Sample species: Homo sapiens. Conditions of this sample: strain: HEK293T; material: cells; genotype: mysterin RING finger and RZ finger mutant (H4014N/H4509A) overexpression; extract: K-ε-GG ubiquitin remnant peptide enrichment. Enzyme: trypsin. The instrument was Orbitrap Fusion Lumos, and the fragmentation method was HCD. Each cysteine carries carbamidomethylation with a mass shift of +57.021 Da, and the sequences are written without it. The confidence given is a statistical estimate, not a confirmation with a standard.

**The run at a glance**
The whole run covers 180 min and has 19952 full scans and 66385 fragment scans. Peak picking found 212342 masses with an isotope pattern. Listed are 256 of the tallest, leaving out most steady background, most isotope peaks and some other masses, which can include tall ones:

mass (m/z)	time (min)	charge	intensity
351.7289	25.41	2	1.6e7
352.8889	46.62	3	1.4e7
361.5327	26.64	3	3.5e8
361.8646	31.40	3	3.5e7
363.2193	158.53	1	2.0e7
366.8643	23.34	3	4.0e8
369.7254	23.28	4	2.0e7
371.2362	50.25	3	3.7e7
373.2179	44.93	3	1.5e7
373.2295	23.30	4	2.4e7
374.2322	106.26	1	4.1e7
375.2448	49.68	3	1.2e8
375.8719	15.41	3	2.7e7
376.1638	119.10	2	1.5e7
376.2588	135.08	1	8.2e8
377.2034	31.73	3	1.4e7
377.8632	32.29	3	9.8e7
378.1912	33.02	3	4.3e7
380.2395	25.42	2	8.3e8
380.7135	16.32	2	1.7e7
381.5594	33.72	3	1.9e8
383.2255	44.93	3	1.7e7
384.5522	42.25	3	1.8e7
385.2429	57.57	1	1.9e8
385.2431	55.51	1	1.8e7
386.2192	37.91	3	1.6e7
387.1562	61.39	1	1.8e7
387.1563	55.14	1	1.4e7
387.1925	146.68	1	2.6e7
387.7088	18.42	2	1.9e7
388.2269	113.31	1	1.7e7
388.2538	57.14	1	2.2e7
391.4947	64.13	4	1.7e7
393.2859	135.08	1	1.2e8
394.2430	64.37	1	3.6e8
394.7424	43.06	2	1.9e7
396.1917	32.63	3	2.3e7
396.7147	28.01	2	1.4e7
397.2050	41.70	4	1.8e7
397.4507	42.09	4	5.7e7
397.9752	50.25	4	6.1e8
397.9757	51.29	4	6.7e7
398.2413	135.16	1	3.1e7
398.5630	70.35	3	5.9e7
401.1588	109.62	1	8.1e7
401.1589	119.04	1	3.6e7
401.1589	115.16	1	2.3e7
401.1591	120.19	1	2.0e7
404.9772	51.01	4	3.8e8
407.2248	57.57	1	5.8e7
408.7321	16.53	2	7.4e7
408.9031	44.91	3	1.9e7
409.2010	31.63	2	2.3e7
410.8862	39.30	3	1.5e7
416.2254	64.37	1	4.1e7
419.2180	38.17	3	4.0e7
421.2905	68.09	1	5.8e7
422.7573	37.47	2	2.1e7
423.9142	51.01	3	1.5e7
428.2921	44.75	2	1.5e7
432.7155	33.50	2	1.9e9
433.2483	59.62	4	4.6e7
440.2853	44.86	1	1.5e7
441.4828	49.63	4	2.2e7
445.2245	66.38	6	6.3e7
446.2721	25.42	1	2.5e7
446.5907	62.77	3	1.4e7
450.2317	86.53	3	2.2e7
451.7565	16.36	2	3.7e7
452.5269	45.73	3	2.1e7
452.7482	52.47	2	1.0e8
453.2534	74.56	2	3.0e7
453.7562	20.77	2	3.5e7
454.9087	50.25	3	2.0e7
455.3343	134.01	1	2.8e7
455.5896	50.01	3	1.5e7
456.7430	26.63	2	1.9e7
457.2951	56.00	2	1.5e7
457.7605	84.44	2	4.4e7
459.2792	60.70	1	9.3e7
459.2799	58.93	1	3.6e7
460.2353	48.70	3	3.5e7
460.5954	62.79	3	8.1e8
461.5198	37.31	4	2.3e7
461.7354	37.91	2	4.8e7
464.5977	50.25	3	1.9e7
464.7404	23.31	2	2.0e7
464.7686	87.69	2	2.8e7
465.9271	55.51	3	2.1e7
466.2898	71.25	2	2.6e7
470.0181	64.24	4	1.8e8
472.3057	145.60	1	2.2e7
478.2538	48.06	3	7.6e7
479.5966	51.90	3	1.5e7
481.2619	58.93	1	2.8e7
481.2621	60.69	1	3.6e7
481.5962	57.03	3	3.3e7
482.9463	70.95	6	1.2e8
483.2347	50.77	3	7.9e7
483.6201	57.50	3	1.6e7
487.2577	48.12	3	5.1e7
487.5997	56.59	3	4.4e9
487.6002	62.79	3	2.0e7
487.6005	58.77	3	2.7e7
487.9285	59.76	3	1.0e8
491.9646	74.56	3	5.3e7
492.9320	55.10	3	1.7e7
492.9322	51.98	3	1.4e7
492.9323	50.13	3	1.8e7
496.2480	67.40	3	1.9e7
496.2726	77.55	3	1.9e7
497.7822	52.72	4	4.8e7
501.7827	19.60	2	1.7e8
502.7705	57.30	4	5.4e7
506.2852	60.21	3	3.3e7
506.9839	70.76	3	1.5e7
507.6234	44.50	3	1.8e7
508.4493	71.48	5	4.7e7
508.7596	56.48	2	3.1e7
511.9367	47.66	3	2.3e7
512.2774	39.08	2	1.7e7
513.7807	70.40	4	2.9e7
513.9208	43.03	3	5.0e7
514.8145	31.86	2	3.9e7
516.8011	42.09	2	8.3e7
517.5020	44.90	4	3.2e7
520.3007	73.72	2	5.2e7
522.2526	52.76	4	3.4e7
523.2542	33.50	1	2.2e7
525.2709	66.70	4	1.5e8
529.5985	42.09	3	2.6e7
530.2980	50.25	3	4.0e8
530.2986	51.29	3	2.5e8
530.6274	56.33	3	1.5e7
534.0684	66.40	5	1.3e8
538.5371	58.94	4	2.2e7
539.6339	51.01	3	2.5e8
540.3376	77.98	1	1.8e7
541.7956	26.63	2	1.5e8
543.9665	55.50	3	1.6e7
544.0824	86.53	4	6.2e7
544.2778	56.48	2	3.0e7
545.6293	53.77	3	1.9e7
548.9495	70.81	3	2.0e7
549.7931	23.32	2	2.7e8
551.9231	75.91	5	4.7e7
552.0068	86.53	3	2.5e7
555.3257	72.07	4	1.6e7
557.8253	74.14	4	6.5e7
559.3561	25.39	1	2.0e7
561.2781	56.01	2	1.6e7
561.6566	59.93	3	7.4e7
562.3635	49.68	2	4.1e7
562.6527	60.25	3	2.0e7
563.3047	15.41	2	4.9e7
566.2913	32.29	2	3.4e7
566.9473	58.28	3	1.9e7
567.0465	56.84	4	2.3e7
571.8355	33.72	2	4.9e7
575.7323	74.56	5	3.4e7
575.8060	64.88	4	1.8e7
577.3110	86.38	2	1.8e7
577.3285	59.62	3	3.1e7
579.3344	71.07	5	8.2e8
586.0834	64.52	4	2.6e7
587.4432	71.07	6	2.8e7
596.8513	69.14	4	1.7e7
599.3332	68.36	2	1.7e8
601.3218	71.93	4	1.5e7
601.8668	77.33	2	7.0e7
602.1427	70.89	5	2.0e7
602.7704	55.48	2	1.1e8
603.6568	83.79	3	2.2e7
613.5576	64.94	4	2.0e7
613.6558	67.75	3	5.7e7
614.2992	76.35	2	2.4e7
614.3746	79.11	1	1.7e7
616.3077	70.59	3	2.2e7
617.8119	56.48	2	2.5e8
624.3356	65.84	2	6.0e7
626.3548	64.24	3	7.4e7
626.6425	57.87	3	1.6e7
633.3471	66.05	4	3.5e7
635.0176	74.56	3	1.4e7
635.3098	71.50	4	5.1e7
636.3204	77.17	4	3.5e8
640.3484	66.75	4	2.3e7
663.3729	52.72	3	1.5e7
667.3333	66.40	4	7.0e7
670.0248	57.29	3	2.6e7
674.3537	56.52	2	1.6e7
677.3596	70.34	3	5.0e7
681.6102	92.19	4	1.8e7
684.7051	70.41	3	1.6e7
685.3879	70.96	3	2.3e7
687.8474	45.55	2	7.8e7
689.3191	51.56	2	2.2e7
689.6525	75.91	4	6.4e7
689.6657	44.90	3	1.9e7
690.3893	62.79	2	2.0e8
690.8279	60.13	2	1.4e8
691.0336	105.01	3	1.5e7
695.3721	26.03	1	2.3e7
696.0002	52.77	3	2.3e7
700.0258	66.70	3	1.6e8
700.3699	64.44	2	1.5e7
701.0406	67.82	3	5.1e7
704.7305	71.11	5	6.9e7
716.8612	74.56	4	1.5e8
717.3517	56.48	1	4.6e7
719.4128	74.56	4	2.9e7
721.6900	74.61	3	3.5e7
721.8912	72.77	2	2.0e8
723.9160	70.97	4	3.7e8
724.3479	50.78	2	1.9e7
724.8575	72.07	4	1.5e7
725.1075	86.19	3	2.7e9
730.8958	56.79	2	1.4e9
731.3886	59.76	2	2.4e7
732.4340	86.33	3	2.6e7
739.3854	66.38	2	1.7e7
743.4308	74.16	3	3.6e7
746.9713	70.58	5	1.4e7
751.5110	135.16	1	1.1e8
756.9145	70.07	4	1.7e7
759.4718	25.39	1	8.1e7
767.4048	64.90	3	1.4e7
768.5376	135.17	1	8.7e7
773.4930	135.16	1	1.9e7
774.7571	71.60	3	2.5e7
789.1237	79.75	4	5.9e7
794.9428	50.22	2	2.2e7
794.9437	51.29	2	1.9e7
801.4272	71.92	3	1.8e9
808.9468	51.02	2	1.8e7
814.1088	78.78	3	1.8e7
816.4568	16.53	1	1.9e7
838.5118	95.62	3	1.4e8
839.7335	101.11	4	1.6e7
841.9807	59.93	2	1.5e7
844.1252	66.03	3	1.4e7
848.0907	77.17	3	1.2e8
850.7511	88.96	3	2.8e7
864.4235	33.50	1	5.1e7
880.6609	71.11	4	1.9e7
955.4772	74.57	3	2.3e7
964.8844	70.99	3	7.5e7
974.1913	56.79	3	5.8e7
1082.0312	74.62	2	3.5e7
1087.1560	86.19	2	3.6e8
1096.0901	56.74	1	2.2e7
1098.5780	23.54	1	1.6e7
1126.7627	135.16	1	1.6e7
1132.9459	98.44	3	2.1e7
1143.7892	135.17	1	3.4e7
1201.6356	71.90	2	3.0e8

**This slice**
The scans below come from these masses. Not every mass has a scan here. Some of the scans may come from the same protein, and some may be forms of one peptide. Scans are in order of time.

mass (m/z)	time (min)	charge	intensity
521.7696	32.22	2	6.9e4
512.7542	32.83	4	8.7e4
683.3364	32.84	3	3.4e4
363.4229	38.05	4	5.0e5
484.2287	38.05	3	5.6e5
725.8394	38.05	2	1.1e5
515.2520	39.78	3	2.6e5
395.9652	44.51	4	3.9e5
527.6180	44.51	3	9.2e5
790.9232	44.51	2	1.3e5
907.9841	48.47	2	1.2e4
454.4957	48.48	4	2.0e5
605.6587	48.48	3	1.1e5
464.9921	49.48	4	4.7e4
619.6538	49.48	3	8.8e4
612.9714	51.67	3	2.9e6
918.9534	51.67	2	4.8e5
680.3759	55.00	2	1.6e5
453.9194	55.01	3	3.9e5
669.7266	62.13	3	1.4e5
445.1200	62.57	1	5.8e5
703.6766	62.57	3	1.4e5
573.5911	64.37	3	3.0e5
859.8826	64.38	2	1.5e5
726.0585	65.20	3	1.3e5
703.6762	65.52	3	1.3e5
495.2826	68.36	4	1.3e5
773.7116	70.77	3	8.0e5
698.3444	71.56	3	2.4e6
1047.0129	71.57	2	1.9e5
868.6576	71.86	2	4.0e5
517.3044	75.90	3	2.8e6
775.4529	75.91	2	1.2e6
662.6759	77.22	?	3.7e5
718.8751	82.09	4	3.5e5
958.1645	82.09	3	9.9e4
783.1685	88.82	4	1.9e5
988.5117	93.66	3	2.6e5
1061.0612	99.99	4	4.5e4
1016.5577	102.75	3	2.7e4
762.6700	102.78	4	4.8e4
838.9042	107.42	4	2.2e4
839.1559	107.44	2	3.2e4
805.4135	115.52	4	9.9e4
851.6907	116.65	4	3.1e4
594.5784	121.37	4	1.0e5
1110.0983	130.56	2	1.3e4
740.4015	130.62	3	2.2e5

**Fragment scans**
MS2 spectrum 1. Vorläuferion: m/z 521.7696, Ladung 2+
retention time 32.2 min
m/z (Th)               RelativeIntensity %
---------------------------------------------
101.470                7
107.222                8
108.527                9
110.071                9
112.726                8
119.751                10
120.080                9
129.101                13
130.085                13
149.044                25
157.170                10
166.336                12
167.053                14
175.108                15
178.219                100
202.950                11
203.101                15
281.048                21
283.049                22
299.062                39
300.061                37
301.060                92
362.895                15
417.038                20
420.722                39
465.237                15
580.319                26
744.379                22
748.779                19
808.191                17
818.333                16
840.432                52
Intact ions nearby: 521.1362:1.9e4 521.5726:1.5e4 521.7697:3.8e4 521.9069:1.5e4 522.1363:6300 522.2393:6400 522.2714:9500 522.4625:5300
Labelled peaks: 175.108 (a2), 203.101 (b2), 420.722 (y5^2), 580.319 (y3), 840.432 (y5)
ID: TTPYYK[GG]R
P(correct): 80%
Protein: Pre-mRNA-splicing factor RBM22 (RBM22, Q9NW64), if the peptide is right

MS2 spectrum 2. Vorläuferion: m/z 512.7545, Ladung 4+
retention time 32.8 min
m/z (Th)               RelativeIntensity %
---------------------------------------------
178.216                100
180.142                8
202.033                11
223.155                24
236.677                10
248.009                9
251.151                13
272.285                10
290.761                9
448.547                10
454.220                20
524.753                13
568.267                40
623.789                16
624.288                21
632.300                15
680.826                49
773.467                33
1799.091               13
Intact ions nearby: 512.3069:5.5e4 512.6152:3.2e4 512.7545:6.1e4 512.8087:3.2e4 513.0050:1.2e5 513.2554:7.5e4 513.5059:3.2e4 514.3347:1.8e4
Labelled peaks: 454.220 (y12^3), 524.753 (y9^2), 568.267 (y10^2), 623.789 (y11-NH3^2), 624.288 (y11-NH3^2 isotope), 632.300 (y11^2), 680.826 (y12^2)
ID: TGK[GG]TVSPQSNSSRPTCAR
P(correct): 60%
Protein: Splicing factor, arginine/serine-rich 19 (SCAF1, Q9H7N4), if the peptide is right

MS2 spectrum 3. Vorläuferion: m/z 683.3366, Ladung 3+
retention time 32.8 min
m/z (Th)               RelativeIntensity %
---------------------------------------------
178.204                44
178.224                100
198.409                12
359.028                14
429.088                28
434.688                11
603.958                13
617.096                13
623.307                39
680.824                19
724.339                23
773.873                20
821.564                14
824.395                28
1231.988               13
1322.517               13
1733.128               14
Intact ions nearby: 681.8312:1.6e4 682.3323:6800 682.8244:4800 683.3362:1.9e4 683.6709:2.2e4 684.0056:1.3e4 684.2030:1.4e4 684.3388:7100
Labelled peaks: 680.824 (y12^2), 724.339 (y13^2), 773.873 (y14^2), 824.395 (y15^2)
ID: TGK[GG]TVSPQSNSSRPTCAR
P(correct): 60%
Protein: Splicing factor, arginine/serine-rich 19 (SCAF1, Q9H7N4), if the peptide is right

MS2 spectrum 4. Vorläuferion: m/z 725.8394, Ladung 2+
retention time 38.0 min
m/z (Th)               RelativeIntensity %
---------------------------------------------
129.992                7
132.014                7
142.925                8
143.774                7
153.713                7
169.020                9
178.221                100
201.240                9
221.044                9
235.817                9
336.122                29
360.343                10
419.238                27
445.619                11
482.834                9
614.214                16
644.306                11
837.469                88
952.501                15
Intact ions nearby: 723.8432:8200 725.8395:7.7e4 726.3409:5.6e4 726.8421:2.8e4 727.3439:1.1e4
Labelled peaks: 336.122 (b3), 419.238 (y6^2), 614.214 (b5), 644.306 (y10^2), 837.469 (y6), 952.501 (y7)
ID: YGDYDPSVHK[GG]R
P(correct): 90%
Protein: Merlin (NF2, P35240)

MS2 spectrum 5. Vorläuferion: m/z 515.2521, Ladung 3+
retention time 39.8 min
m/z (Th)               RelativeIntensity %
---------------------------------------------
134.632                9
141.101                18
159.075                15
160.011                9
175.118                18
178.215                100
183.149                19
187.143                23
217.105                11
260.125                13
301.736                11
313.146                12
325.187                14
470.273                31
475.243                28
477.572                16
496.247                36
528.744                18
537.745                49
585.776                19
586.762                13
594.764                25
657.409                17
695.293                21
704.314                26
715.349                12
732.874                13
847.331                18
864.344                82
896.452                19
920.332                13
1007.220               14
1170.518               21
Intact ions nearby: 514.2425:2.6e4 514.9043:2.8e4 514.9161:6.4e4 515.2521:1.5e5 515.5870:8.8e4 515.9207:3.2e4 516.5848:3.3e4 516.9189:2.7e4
Labelled peaks: 175.118 (y1), 325.187 (int. INP), 470.273 (b3), 475.243 (y3), 528.744 (y8-H2O^2), 537.745 (y8^2), 594.764 (y9^2), 704.314 (y5), 864.344 (y6), 1170.518 (y9-H2O)
ID: K[GG]INPICNDHYR
P(correct): 99%
Protein: Lymphokine-activated killer T-cell-originated protein kinase (PBK, Q96KB5)

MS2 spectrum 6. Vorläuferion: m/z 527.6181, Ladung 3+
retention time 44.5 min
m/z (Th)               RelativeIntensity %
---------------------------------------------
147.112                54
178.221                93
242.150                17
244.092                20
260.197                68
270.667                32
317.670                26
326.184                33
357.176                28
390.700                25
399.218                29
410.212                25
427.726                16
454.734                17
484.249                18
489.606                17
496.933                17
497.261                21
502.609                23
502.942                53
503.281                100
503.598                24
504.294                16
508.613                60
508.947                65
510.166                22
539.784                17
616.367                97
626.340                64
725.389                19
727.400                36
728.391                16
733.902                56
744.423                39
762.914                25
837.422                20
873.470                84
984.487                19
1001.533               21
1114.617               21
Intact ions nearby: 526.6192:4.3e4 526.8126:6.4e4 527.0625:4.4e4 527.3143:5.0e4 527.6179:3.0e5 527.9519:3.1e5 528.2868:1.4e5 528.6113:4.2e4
Labelled peaks: 147.112 (y1), 242.150 (int. LQ), 244.092 (int. NE), 260.197 (y2), 357.176 (int. LNE), 410.212 (b6-H2O^2), 503.281 (y4), 539.784 (b8^2), 616.367 (y5), 626.340 (y10^2), 727.400 (y6-NH3), 744.423 (y6), 837.422 (b6), 873.470 (y7), 984.487 (y8-NH3), 1001.533 (y8), 1114.617 (y9)
ID: SK[GG]HLQEQLNELK
P(correct): 99%
Protein: Merlin (NF2, P35240)

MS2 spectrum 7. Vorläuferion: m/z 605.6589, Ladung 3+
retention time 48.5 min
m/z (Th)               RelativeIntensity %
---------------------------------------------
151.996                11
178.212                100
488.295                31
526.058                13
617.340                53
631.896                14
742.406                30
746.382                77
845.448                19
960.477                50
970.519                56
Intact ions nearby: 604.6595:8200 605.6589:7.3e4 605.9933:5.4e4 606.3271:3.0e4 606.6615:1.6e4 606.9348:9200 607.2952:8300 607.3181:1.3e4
Labelled peaks: 488.295 (y3), 617.340 (y4), 742.406 (b7), 746.382 (y5), 845.448 (y6), 960.477 (y7), 970.519 (b9)
ID: LSNKVEAIDVEEAK[GG]R
P(correct): 90%
Protein: DNA replication licensing factor MCM4 (MCM4, P33991)

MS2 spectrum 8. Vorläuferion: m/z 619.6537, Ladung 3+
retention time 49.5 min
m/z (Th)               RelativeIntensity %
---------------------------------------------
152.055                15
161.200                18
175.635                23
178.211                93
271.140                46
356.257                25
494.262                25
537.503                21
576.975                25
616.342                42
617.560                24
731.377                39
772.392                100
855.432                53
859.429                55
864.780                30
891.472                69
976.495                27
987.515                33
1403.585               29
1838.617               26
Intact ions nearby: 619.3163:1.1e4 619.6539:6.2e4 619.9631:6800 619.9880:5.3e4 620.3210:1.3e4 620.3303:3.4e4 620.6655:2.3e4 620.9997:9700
Labelled peaks: 494.262 (y8^2), 616.342 (y5), 731.377 (y6), 772.392 (y13^2), 859.429 (y7), 987.515 (y8)
ID: AK[GG]EADQLKQDLQEAR
P(correct): 90%
Protein: Merlin (NF2, P35240)

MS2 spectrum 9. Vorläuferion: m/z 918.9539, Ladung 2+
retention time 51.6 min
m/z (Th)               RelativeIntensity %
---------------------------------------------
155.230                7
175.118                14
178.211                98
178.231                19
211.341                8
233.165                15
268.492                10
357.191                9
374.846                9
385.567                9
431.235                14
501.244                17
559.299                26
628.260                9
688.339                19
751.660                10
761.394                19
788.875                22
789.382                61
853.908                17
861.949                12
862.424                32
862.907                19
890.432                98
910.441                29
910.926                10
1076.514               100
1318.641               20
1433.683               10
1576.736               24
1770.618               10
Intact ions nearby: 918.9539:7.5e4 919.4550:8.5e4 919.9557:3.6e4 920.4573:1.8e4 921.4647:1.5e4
Labelled peaks: 175.118 (y1), 233.165 (a2), 431.235 (y3), 501.244 (b5-H2O), 559.299 (y4), 688.339 (y5), 761.394 (b6), 788.875 (y12^2), 789.382 (y6), 853.908 (y13-NH3^2), 862.424 (y13^2), 890.432 (y7), 910.441 (parent-NH3^2), 1076.514 (y8), 1318.641 (y9), 1576.736 (y12)
ID: IFGSNK[GG]WTTEQQQR
P(correct): 99%
Protein: ADP-ribosylation factor-like protein 6-interacting protein 1 (ARL6IP1, Q15041)

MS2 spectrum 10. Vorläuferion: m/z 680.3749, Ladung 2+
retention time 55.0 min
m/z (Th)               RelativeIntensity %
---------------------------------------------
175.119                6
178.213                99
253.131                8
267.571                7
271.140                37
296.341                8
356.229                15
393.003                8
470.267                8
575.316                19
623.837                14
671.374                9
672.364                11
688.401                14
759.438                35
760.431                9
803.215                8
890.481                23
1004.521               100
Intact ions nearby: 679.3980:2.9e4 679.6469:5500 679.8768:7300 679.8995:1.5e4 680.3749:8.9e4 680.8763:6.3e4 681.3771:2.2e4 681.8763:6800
Labelled peaks: 175.119 (y1), 356.229 (b2), 470.267 (b3), 575.316 (y5), 623.837 (y10^2), 671.374 (parent-H2O^2), 688.401 (y6), 759.438 (y7), 890.481 (y8), 1004.521 (y9)
ID: LK[GG]NMALSIAER
P(correct): 99%
Protein: Nuclear pore complex protein Nup93 (NUP93, Q8N1F7)

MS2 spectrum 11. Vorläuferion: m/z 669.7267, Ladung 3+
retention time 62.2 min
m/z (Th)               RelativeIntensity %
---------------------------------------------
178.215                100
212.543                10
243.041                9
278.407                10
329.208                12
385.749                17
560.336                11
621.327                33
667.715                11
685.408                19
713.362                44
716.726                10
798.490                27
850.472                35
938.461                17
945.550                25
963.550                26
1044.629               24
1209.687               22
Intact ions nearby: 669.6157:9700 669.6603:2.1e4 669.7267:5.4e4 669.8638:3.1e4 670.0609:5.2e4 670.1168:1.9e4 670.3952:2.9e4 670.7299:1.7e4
Labelled peaks: 621.327 (y5), 685.408 (b5), 798.490 (b6), 850.472 (y7), 945.550 (b7), 963.550 (y8), 1044.629 (b8), 1209.687 (y10)
ID: K[GG]SKNILFVITKPDVYK
P(correct): 45%
Could also be: KSK[GG]NILFVITKPDVYK (prob. 45%)
Localization is not certain.
Protein: Nascent polypeptide-associated complex subunit alpha (NACA, Q13765) (or a close relative)

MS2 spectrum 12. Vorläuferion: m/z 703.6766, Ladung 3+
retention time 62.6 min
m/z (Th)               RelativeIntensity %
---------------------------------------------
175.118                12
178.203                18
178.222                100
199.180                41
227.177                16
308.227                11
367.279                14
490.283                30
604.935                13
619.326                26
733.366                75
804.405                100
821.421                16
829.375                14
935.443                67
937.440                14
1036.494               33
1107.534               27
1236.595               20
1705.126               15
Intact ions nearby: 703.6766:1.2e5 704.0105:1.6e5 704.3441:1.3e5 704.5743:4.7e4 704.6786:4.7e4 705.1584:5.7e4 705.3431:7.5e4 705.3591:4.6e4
Labelled peaks: 175.118 (y1), 199.180 (a2), 227.177 (b2), 490.283 (y4), 619.326 (y5), 733.366 (y6), 804.405 (y7), 935.443 (y8), 1036.494 (y9), 1107.534 (y10)
ID: LLQM[Oxidation]K[GG]EEATMANEALMR
P(correct): 99%
Protein: Merlin (NF2, P35240)

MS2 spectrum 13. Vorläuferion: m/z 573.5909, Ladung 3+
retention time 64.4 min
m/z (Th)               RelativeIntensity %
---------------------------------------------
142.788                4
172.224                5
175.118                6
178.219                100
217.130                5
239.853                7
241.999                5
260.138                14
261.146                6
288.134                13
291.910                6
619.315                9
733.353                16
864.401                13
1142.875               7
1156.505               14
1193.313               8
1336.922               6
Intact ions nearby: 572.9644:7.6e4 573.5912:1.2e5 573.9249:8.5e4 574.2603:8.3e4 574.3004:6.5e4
Labelled peaks: 175.118 (y1), 260.138 (a2), 288.134 (b2), 619.315 (y4), 733.353 (y5), 864.401 (y6), 1156.505 (y8)
ID: TWFQEYMNSK[GG]DR
P(correct): 99%
Protein: Nuclear pore complex protein Nup93 (NUP93, Q8N1F7)

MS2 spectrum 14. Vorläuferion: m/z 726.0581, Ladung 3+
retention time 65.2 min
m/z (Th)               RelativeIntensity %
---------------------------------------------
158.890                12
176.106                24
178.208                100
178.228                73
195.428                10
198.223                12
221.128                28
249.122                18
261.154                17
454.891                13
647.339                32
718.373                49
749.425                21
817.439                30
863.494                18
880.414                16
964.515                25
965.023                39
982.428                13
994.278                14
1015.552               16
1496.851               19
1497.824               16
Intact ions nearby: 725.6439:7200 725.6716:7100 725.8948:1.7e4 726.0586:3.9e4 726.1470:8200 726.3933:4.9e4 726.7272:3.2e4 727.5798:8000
Labelled peaks: 221.128 (a2), 249.122 (b2), 261.154 (y2), 647.339 (y6), 718.373 (y7), 817.439 (y8), 863.494 (y15^2), 964.515 (y17^2), 965.023 (y17^2 isotope), 1496.851 (y13)
ID: FTSDTKPIINK[GG]VASVAENK
P(correct): 80%
Could also be: FTSDTK[GG]PIINKVASVAENK (prob. 10%)
Localization is not certain.
Protein: Nuclear pore complex protein Nup93 (NUP93, Q8N1F7)

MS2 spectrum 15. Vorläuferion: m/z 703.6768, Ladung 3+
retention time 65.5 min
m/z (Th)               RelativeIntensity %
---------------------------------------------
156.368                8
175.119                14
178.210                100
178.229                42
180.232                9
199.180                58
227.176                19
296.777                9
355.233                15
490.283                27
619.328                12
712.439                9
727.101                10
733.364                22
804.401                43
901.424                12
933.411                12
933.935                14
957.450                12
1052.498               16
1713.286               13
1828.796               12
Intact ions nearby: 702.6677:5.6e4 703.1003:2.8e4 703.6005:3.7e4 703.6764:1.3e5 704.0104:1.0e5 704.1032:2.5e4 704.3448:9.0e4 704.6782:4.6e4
Same precursor as scan 12, but 3 min later. A modification may sit on another residue here, which would move the fragments between the two sites. Shared peaks include scan 12's b2, y1, y4, y5, y6 and y7.
Labelled peaks: 175.119 (y1), 199.180 (a2), 227.176 (b2), 355.233 (b3), 490.283 (y4), 619.328 (y5), 733.364 (y6), 804.401 (y7), 933.411 (y8-H2O), 1052.498 (y9)
ID: LLQMK[GG]EEATM[Oxidation]ANEALMR
P(correct): 90%
Could also be: LLQM[Oxidation]K[GG]EEATMANEALMR (prob. 5%)
Localization is not certain.
Protein: Merlin (NF2, P35240)

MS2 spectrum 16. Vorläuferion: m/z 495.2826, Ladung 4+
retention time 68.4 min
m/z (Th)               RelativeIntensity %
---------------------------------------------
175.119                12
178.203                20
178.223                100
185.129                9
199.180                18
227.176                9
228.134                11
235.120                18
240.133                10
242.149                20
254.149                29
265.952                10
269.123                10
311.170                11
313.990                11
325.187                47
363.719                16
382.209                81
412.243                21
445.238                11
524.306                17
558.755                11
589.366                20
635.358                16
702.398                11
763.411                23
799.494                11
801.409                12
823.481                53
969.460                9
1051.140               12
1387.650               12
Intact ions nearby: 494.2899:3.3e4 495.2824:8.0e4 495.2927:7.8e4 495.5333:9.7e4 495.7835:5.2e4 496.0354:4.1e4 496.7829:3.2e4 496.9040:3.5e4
Labelled peaks: 175.119 (y1), 363.719 (y6^2), 412.243 (y7^2), 445.238 (b3), 589.366 (y5), 801.409 (b6), 823.481 (y7)
ID: K[GG]TTIENIQLPHTLLSR
P(correct): 90%
Protein: DNA replication licensing factor MCM4 (MCM4, P33991)

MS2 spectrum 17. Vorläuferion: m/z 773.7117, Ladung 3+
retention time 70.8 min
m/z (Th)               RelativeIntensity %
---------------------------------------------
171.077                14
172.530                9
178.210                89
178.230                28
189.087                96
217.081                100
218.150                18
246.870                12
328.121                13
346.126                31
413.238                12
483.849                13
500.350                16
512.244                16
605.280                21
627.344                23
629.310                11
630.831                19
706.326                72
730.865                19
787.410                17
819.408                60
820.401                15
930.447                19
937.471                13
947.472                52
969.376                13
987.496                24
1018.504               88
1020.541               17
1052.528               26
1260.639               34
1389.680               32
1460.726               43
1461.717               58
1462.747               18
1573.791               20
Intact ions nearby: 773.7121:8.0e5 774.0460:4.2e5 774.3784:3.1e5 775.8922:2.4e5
Labelled peaks: 189.087 (a2), 217.081 (b2), 218.150 (y2), 346.126 (b3), 413.238 (int. ADLL), 605.280 (y5), 630.831 (y10^2), 706.326 (y6), 730.865 (y12^2), 787.410 (y13^2), 819.408 (y7), 930.447 (b9), 947.472 (y8), 987.496 (y17^2), 1018.504 (y9), 1260.639 (y10), 1389.680 (y11), 1460.726 (y12), 1573.791 (y13)
ID: SEETADLLAEK[GG]AQITEEEAK
P(correct): 99%
Protein: Merlin (NF2, P35240)

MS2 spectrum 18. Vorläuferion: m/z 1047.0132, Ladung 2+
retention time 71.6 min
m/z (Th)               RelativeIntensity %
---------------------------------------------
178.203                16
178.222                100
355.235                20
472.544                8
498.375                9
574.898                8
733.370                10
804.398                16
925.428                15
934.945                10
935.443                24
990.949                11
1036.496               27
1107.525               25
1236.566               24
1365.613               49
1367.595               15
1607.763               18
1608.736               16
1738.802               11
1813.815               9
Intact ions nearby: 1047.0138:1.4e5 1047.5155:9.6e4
Against scan 12, the neutral mass is about 16.00 Da lighter. Recurring here: that scan's y6, y7, y8, y9 and y10.
Labelled peaks: 355.235 (b3), 733.370 (y6), 804.398 (y7), 925.428 (y15-NH3^2), 935.443 (y8), 1036.496 (y9), 1107.525 (y10), 1236.566 (y11), 1365.613 (y12), 1607.763 (y13), 1738.802 (y14)
ID: LLQMK[GG]EEATMANEALMR
P(correct): 99%
Protein: Merlin (NF2, P35240)

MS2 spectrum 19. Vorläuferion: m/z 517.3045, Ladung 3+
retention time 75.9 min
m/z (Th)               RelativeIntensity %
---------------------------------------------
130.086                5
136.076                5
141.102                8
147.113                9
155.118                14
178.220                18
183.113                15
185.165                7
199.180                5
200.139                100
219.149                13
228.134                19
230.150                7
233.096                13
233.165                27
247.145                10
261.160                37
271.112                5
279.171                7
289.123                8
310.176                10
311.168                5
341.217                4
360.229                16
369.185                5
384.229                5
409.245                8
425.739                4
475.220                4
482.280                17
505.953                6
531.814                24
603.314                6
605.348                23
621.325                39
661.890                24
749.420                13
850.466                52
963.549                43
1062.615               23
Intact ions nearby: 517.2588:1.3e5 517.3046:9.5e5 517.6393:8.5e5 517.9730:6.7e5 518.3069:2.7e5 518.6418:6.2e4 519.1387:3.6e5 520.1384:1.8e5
Labelled peaks: 130.086 (y1-NH3), 136.076 (immonium Y), 147.113 (y1), 200.139 (a2), 219.149 (int. FV-CO), 228.134 (b2), 230.150 (int. TK), 233.165 (int. LF-CO), 247.145 (int. FV), 261.160 (int. LF), 310.176 (y2), 311.168 (y5^2), 341.217 (b3), 360.229 (int. LFV), 409.245 (y3), 425.739 (y7^2), 475.220 (int. PDVY), 482.280 (y8^2), 531.814 (y9^2), 603.314 (y5-H2O), 605.348 (y10^2), 621.325 (y5), 661.890 (y11^2), 749.420 (y6), 850.466 (y7), 963.549 (y8), 1062.615 (y9)
ID: NILFVITKPDVYK
P(correct): 99%
Protein: Nascent polypeptide-associated complex subunit alpha (NACA, Q13765) (or a close relative)

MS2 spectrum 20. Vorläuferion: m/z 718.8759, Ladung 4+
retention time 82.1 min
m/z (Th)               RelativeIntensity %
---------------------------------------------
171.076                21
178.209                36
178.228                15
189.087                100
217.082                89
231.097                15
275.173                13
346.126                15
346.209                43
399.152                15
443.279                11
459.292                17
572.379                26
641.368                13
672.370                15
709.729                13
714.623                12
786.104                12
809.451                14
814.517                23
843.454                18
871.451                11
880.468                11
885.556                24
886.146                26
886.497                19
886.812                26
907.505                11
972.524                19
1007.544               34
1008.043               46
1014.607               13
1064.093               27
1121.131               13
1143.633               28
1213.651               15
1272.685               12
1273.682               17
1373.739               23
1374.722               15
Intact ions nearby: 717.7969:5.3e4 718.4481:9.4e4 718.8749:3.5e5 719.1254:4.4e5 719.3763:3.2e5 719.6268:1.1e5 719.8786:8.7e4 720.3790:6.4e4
Relative to scan 17, the neutral mass is about 553.36 Da heavier. Recurring here: scan 17's b2 and b3. Moved by the same mass, divided by the ion's charge: scan 17's y10^2 to 907.505 (y15^2 here), y12^2 to 1007.544 (y17^2 here), y13^2 to 1064.093 (y18^2 here).
Labelled peaks: 189.087 (a2), 217.082 (b2), 231.097 (int. ET), 275.173 (y2), 346.126 (b3), 346.209 (y3), 443.279 (y7^2), 459.292 (y4), 572.379 (y5), 709.729 (y18^3), 714.623 (parent-NH3^4), 809.451 (y21^3), 814.517 (y6), 843.454 (y14^2), 885.556 (y7), 886.146 (y23^3), 907.505 (y15^2), 1007.544 (y17^2), 1008.043 (y17^2 isotope), 1014.607 (y8), 1064.093 (y18^2), 1143.633 (y9), 1213.651 (y21^2), 1272.685 (y10), 1273.682 (y10 isotope), 1373.739 (y11)
ID: SEETADLLAEKAQITEEEAK[GG]LLAQK
P(correct): 99%
Protein: Merlin (NF2, P35240)

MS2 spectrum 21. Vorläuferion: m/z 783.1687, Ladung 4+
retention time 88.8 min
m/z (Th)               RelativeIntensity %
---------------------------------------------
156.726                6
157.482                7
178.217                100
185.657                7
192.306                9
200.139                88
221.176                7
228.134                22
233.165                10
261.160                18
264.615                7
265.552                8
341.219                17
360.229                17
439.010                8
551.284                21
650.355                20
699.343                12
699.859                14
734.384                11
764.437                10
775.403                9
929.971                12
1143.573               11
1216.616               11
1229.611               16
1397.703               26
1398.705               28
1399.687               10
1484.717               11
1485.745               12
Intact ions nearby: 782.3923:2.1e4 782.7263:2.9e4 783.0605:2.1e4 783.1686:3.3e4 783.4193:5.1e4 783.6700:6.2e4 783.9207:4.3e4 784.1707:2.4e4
Labelled peaks: 200.139 (a2), 228.134 (b2), 233.165 (int. LF-CO), 261.160 (int. LF), 341.219 (b3), 360.229 (int. LFV), 551.284 (y5), 650.355 (y6), 699.343 (y13^2), 1229.611 (y11), 1397.703 (y13), 1398.705 (y13 isotope), 1484.717 (y14)
ID: NILFVITKPDVYK[GG]SPASDTYIVFGEAK
P(correct): 55%
Could also be: NILFVITK[GG]PDVYKSPASDTYIVFGEAK (prob. 35%)
Localization is not certain.
Protein: Nascent polypeptide-associated complex subunit alpha (NACA, Q13765)

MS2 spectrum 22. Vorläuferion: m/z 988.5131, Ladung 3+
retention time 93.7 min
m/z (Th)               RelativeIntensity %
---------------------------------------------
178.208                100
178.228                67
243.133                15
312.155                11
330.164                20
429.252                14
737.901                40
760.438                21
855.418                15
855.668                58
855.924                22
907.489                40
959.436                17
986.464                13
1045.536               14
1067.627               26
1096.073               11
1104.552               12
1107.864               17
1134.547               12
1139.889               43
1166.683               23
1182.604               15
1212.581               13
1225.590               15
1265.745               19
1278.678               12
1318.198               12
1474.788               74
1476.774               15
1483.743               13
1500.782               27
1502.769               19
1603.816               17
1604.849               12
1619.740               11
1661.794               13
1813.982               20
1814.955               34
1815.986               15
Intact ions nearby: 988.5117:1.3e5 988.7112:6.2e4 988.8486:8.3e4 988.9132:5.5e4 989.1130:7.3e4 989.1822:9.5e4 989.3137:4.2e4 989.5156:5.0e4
Labelled peaks: 243.133 (b2), 312.155 (b3-H2O), 330.164 (b3), 737.901 (y12^2), 907.489 (b17^2), 1045.536 (y17^2), 1096.073 (y18^2), 1278.678 (y10), 1474.788 (y12), 1603.816 (y13), 1813.982 (b17)
ID: LESLSAATTFEPLEPVKDTDIQGFLK[GG]
P(correct): 85%
Protein: Nuclear pore complex protein Nup93 (NUP93, Q8N1F7)

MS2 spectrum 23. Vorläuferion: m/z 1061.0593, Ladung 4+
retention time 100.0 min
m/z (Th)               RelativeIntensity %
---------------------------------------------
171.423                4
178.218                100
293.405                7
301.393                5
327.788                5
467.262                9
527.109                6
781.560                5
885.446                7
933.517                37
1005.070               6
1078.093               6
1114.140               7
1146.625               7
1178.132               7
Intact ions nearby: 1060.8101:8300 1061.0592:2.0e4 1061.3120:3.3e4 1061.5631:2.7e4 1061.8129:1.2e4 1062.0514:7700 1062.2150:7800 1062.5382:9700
Labelled peaks: 467.262 (y8^2), 933.517 (y8), 1146.625 (y11), 1178.132 (y22^2)
ID: QALAYLEQSYKNYTLVTVFGNLHQAQLGGVPGTYQLVR via the M+1 peak
P(correct): 50%
Could also be: QALAYLEQSYKN[Deamidated]YTLVTVFGNLHQAQLGGVPGTYQLVR (prob. 5%)
Either deamidation, or the instrument picked a heavier isotope.
Protein: Nuclear pore complex protein Nup93 (NUP93, Q8N1F7), if the peptide is right

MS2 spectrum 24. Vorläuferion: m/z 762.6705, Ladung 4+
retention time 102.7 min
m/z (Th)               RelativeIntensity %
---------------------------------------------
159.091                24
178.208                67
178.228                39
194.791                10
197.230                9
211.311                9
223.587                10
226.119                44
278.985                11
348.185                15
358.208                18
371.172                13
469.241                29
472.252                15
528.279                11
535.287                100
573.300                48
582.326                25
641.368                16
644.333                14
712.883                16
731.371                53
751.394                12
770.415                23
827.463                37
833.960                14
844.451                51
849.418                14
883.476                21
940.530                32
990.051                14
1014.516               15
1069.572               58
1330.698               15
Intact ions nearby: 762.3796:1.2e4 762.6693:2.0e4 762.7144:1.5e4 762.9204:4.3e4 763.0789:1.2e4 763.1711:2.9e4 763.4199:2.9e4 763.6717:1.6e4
Labelled peaks: 226.119 (int. PQ), 348.185 (y3), 528.279 (b5), 535.287 (y10^2), 573.300 (y5), 641.368 (b6), 644.333 (y6), 731.371 (y7), 770.415 (b7), 833.960 (b14-NH3^2), 844.451 (y8), 883.476 (b8), 940.530 (b16^2), 990.051 (b17^2), 1014.516 (b9), 1069.572 (y10)
ID: NADKVLELMNK[GG]LLSPVVPQISAPQSNK
P(correct): 90%
Protein: Nuclear pore complex protein Nup93 (NUP93, Q8N1F7)

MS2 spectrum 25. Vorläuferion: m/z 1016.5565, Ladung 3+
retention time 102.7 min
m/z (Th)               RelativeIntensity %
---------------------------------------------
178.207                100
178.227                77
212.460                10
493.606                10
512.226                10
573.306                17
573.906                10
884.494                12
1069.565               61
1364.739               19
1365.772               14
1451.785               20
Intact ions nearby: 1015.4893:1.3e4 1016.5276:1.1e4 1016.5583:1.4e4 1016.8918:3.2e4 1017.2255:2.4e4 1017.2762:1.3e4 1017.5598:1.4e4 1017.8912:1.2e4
Labelled peaks: 573.306 (y5), 1069.565 (y10), 1364.739 (y13), 1365.772 (y24-NH3^2), 1451.785 (y14)
ID: NADK[GG]VLELMNKLLSPVVPQISAPQSNK
P(correct): 45%
Could also be: NADKVLELMNK[GG]LLSPVVPQISAPQSNK (prob. 15%)
Localization is not certain.
Protein: Nuclear pore complex protein Nup93 (NUP93, Q8N1F7), if the peptide is right

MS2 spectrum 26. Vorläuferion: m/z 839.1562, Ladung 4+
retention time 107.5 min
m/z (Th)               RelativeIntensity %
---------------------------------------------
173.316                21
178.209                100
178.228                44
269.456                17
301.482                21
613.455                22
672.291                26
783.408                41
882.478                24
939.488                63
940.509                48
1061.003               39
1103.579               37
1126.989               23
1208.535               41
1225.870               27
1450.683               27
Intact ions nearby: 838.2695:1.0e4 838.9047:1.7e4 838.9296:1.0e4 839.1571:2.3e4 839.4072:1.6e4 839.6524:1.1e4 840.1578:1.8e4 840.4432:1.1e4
Labelled peaks: 672.291 (b6), 783.408 (y6), 882.478 (y7), 939.488 (y8), 1208.535 (b10), 1450.683 (b11)
ID: ARDEAEMEYLK[GG]IAQDLEMYGVNYFAIR via the M+1 peak
P(correct): 60%
Protein: Merlin (NF2, P35240), if the peptide is right

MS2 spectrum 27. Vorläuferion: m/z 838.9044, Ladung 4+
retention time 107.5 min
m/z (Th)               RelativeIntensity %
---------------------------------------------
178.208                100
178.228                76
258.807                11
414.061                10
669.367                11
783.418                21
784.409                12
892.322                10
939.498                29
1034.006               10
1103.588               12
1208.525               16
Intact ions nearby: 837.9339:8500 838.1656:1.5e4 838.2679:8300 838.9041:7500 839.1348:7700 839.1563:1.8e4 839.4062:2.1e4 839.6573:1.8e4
Labelled peaks: 669.367 (y5), 783.418 (y6), 939.498 (y8), 1208.525 (b10)
ID: ARDEAEMEYLK[GG]IAQDLEMYGVNYFAIR
P(correct): 60%
Protein: Merlin (NF2, P35240), if the peptide is right

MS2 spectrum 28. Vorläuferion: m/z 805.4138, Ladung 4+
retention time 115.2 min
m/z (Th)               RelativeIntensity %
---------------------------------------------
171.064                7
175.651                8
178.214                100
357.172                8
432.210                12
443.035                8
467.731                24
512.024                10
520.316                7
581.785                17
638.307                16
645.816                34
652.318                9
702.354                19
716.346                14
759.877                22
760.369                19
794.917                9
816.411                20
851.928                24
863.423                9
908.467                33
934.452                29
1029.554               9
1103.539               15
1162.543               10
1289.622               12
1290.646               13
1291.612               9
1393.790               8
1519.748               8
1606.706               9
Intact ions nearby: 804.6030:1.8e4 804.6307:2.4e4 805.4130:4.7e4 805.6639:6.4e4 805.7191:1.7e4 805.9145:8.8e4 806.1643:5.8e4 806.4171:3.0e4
Labelled peaks: 645.816 (y12^2), 702.354 (y13^2), 863.423 (b8), 934.452 (b9), 1290.646 (y12)
ID: FTNSSNLVAFPFPHAAILEDLDGSLSGKNR via the M+1 peak
P(correct): 55%
Could also be: FTNSSNLVAFPFPHAAILEDLDGSLSGKN[Deamidated]R (prob. 5%)
Either deamidation, or the instrument picked a heavier isotope.
Protein: Fibrocystin (PKHD1, P08F94), if the peptide is right

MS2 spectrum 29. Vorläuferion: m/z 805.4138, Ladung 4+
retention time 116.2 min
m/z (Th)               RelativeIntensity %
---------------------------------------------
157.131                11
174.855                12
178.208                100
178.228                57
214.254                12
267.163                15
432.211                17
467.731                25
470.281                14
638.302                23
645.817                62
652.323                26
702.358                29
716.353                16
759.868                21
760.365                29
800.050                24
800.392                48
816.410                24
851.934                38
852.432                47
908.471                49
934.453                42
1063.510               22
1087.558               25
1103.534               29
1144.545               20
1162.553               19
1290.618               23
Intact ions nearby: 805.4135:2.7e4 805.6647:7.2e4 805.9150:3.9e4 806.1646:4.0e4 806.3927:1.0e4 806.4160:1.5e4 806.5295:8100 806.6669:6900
Labelled peaks: 645.817 (y12^2), 702.358 (y13^2), 934.453 (b9), 1063.510 (b10-H2O), 1144.545 (y11-NH3), 1290.618 (y12)
ID: FTNSSNLVAFPFPHAAILEDLDGSLSGKNR via the M+1 peak
P(correct): 60%
Protein: Fibrocystin (PKHD1, P08F94), if the peptide is right

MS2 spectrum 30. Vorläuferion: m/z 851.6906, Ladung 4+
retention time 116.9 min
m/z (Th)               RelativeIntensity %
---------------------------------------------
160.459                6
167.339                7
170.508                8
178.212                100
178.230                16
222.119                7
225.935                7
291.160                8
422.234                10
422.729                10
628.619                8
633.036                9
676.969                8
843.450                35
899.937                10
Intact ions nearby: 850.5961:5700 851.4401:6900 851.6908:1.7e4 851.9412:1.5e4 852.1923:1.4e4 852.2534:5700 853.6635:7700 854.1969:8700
Labelled peaks: none
ID: no peptide assigned

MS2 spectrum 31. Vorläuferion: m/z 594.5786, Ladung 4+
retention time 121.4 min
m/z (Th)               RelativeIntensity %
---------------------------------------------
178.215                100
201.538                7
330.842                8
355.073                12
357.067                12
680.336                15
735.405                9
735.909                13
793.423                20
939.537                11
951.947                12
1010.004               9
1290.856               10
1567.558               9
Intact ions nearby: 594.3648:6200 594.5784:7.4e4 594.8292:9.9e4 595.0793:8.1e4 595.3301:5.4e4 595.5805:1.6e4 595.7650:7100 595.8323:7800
Labelled peaks: 680.336 (b6), 735.405 (y12^2), 735.909 (y12^2 isotope), 793.423 (b7), 939.537 (y7)
ID: HNLSEVLLATMNILFTQFKR
P(correct): 60%
Protein: Nuclear pore complex protein Nup93 (NUP93, Q8N1F7), if the peptide is right

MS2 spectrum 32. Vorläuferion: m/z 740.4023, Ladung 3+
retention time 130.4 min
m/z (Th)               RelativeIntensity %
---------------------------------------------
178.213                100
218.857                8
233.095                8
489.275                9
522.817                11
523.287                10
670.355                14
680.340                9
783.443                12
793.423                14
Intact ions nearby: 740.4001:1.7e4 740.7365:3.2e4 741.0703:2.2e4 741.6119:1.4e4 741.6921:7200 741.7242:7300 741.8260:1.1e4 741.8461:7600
Labelled peaks: 489.275 (b9^2), 523.287 (y4), 670.355 (y5), 680.340 (b6), 783.443 (y6), 793.423 (b7)
ID: HNLSEVLLATMNILFTQFK
P(correct): 90%
Protein: Nuclear pore complex protein Nup93 (NUP93, Q8N1F7)

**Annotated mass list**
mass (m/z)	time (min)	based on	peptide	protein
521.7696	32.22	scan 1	TTPYYK[GG]R (uncertain)	RBM22, if the peptide is right
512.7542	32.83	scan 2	TGK[GG]TVSPQSNSSRPTCAR (uncertain)	SCAF1, if the peptide is right
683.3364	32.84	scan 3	TGK[GG]TVSPQSNSSRPTCAR (uncertain)	SCAF1, if the peptide is right
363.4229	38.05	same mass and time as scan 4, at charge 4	YGDYDPSVHK[GG]R	NF2
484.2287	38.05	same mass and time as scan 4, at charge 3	YGDYDPSVHK[GG]R	NF2
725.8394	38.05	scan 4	YGDYDPSVHK[GG]R	NF2
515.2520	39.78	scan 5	K[GG]INPICNDHYR	PBK
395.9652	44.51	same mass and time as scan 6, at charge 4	SK[GG]HLQEQLNELK	NF2
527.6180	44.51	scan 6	SK[GG]HLQEQLNELK	NF2
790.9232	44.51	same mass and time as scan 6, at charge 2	SK[GG]HLQEQLNELK	NF2
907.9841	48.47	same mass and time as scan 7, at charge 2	LSNKVEAIDVEEAK[GG]R	MCM4
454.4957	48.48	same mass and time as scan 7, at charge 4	LSNKVEAIDVEEAK[GG]R	MCM4
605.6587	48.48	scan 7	LSNKVEAIDVEEAK[GG]R	MCM4
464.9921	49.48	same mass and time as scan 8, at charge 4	AK[GG]EADQLKQDLQEAR	NF2
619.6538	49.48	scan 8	AK[GG]EADQLKQDLQEAR	NF2
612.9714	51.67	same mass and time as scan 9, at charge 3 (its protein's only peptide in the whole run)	IFGSNK[GG]WTTEQQQR	ARL6IP1 (rests on one peptide)
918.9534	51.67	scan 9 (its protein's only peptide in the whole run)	IFGSNK[GG]WTTEQQQR	ARL6IP1 (rests on one peptide)
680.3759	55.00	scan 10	LK[GG]NMALSIAER	NUP93
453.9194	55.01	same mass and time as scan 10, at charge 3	LK[GG]NMALSIAER	NUP93
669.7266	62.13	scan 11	K[GG]SKNILFVITKPDVYK (site uncertain)	NACA (or a close relative)
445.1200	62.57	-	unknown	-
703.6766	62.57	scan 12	LLQM[Oxidation]K[GG]EEATMANEALMR	NF2
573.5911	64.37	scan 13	TWFQEYMNSK[GG]DR	NUP93
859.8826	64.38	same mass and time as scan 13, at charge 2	TWFQEYMNSK[GG]DR	NUP93
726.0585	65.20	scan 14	FTSDTKPIINK[GG]VASVAENK (site uncertain)	NUP93
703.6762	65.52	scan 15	LLQMK[GG]EEATM[Oxidation]ANEALMR (site uncertain)	NF2
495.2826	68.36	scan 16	K[GG]TTIENIQLPHTLLSR	MCM4
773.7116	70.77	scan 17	SEETADLLAEK[GG]AQITEEEAK	NF2
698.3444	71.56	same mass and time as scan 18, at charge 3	LLQMK[GG]EEATMANEALMR	NF2
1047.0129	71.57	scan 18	LLQMK[GG]EEATMANEALMR	NF2
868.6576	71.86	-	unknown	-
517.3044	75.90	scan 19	NILFVITKPDVYK	NACA (or a close relative)
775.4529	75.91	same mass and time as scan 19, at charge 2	NILFVITKPDVYK	NACA (or a close relative)
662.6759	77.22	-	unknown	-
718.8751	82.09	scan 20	SEETADLLAEKAQITEEEAK[GG]LLAQK	NF2
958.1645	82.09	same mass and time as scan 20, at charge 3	SEETADLLAEKAQITEEEAK[GG]LLAQK	NF2
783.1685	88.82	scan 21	NILFVITKPDVYK[GG]SPASDTYIVFGEAK (site uncertain)	NACA
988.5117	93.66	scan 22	LESLSAATTFEPLEPVKDTDIQGFLK[GG]	NUP93
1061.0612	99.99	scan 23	QALAYLEQSYKNYTLVTVFGNLHQAQLGGVPGTYQLVR via the M+1 peak (only a guess)	NUP93, if the peptide is right
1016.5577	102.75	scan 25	NADK[GG]VLELMNKLLSPVVPQISAPQSNK (only a guess)	NUP93, if the peptide is right
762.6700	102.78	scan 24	NADKVLELMNK[GG]LLSPVVPQISAPQSNK	NUP93
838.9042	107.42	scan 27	ARDEAEMEYLK[GG]IAQDLEMYGVNYFAIR (uncertain)	NF2, if the peptide is right
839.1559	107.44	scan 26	ARDEAEMEYLK[GG]IAQDLEMYGVNYFAIR via the M+1 peak (uncertain)	NF2, if the peptide is right
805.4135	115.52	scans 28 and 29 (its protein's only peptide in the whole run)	FTNSSNLVAFPFPHAAILEDLDGSLSGKNR via the M+1 peak (uncertain)	PKHD1, if the peptide is right (rests on one peptide)
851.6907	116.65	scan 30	unknown	-
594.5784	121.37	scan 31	HNLSEVLLATMNILFTQFKR (uncertain)	NUP93, if the peptide is right
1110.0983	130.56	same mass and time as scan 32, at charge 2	HNLSEVLLATMNILFTQFK	NUP93
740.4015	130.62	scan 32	HNLSEVLLATMNILFTQFK	NUP93

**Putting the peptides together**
- Scans 4, 6, 8, 12, 15, 17, 18 and 20: 6 peptides of Merlin (NF2, P35240). These scans cover residues 150-160, 360-401, 448-462 and 532-543 of its 595 residues. Scans 26 and 27 may belong here too.
- Scans 7 and 16: 2 peptides of DNA replication licensing factor MCM4 (MCM4, P33991). These scans cover residues 628-643 and 749-763 of its 863 residues.
- Scans 10, 13, 14, 22, 24 and 32: 6 peptides of Nuclear pore complex protein Nup93 (NUP93, Q8N1F7). These scans cover residues 78-103, 350-361, 601-619, 634-660, 663-673 and 743-761 of its 819 residues. Scans 23, 25 and 31 may belong here too.
- Scans 11, 19 and 21: 3 peptides of Nascent polypeptide-associated complex subunit alpha (NACA, Q13765). These scans cover residues 98-127 of its 215 residues. 2 of the peptides could also come from a close relative.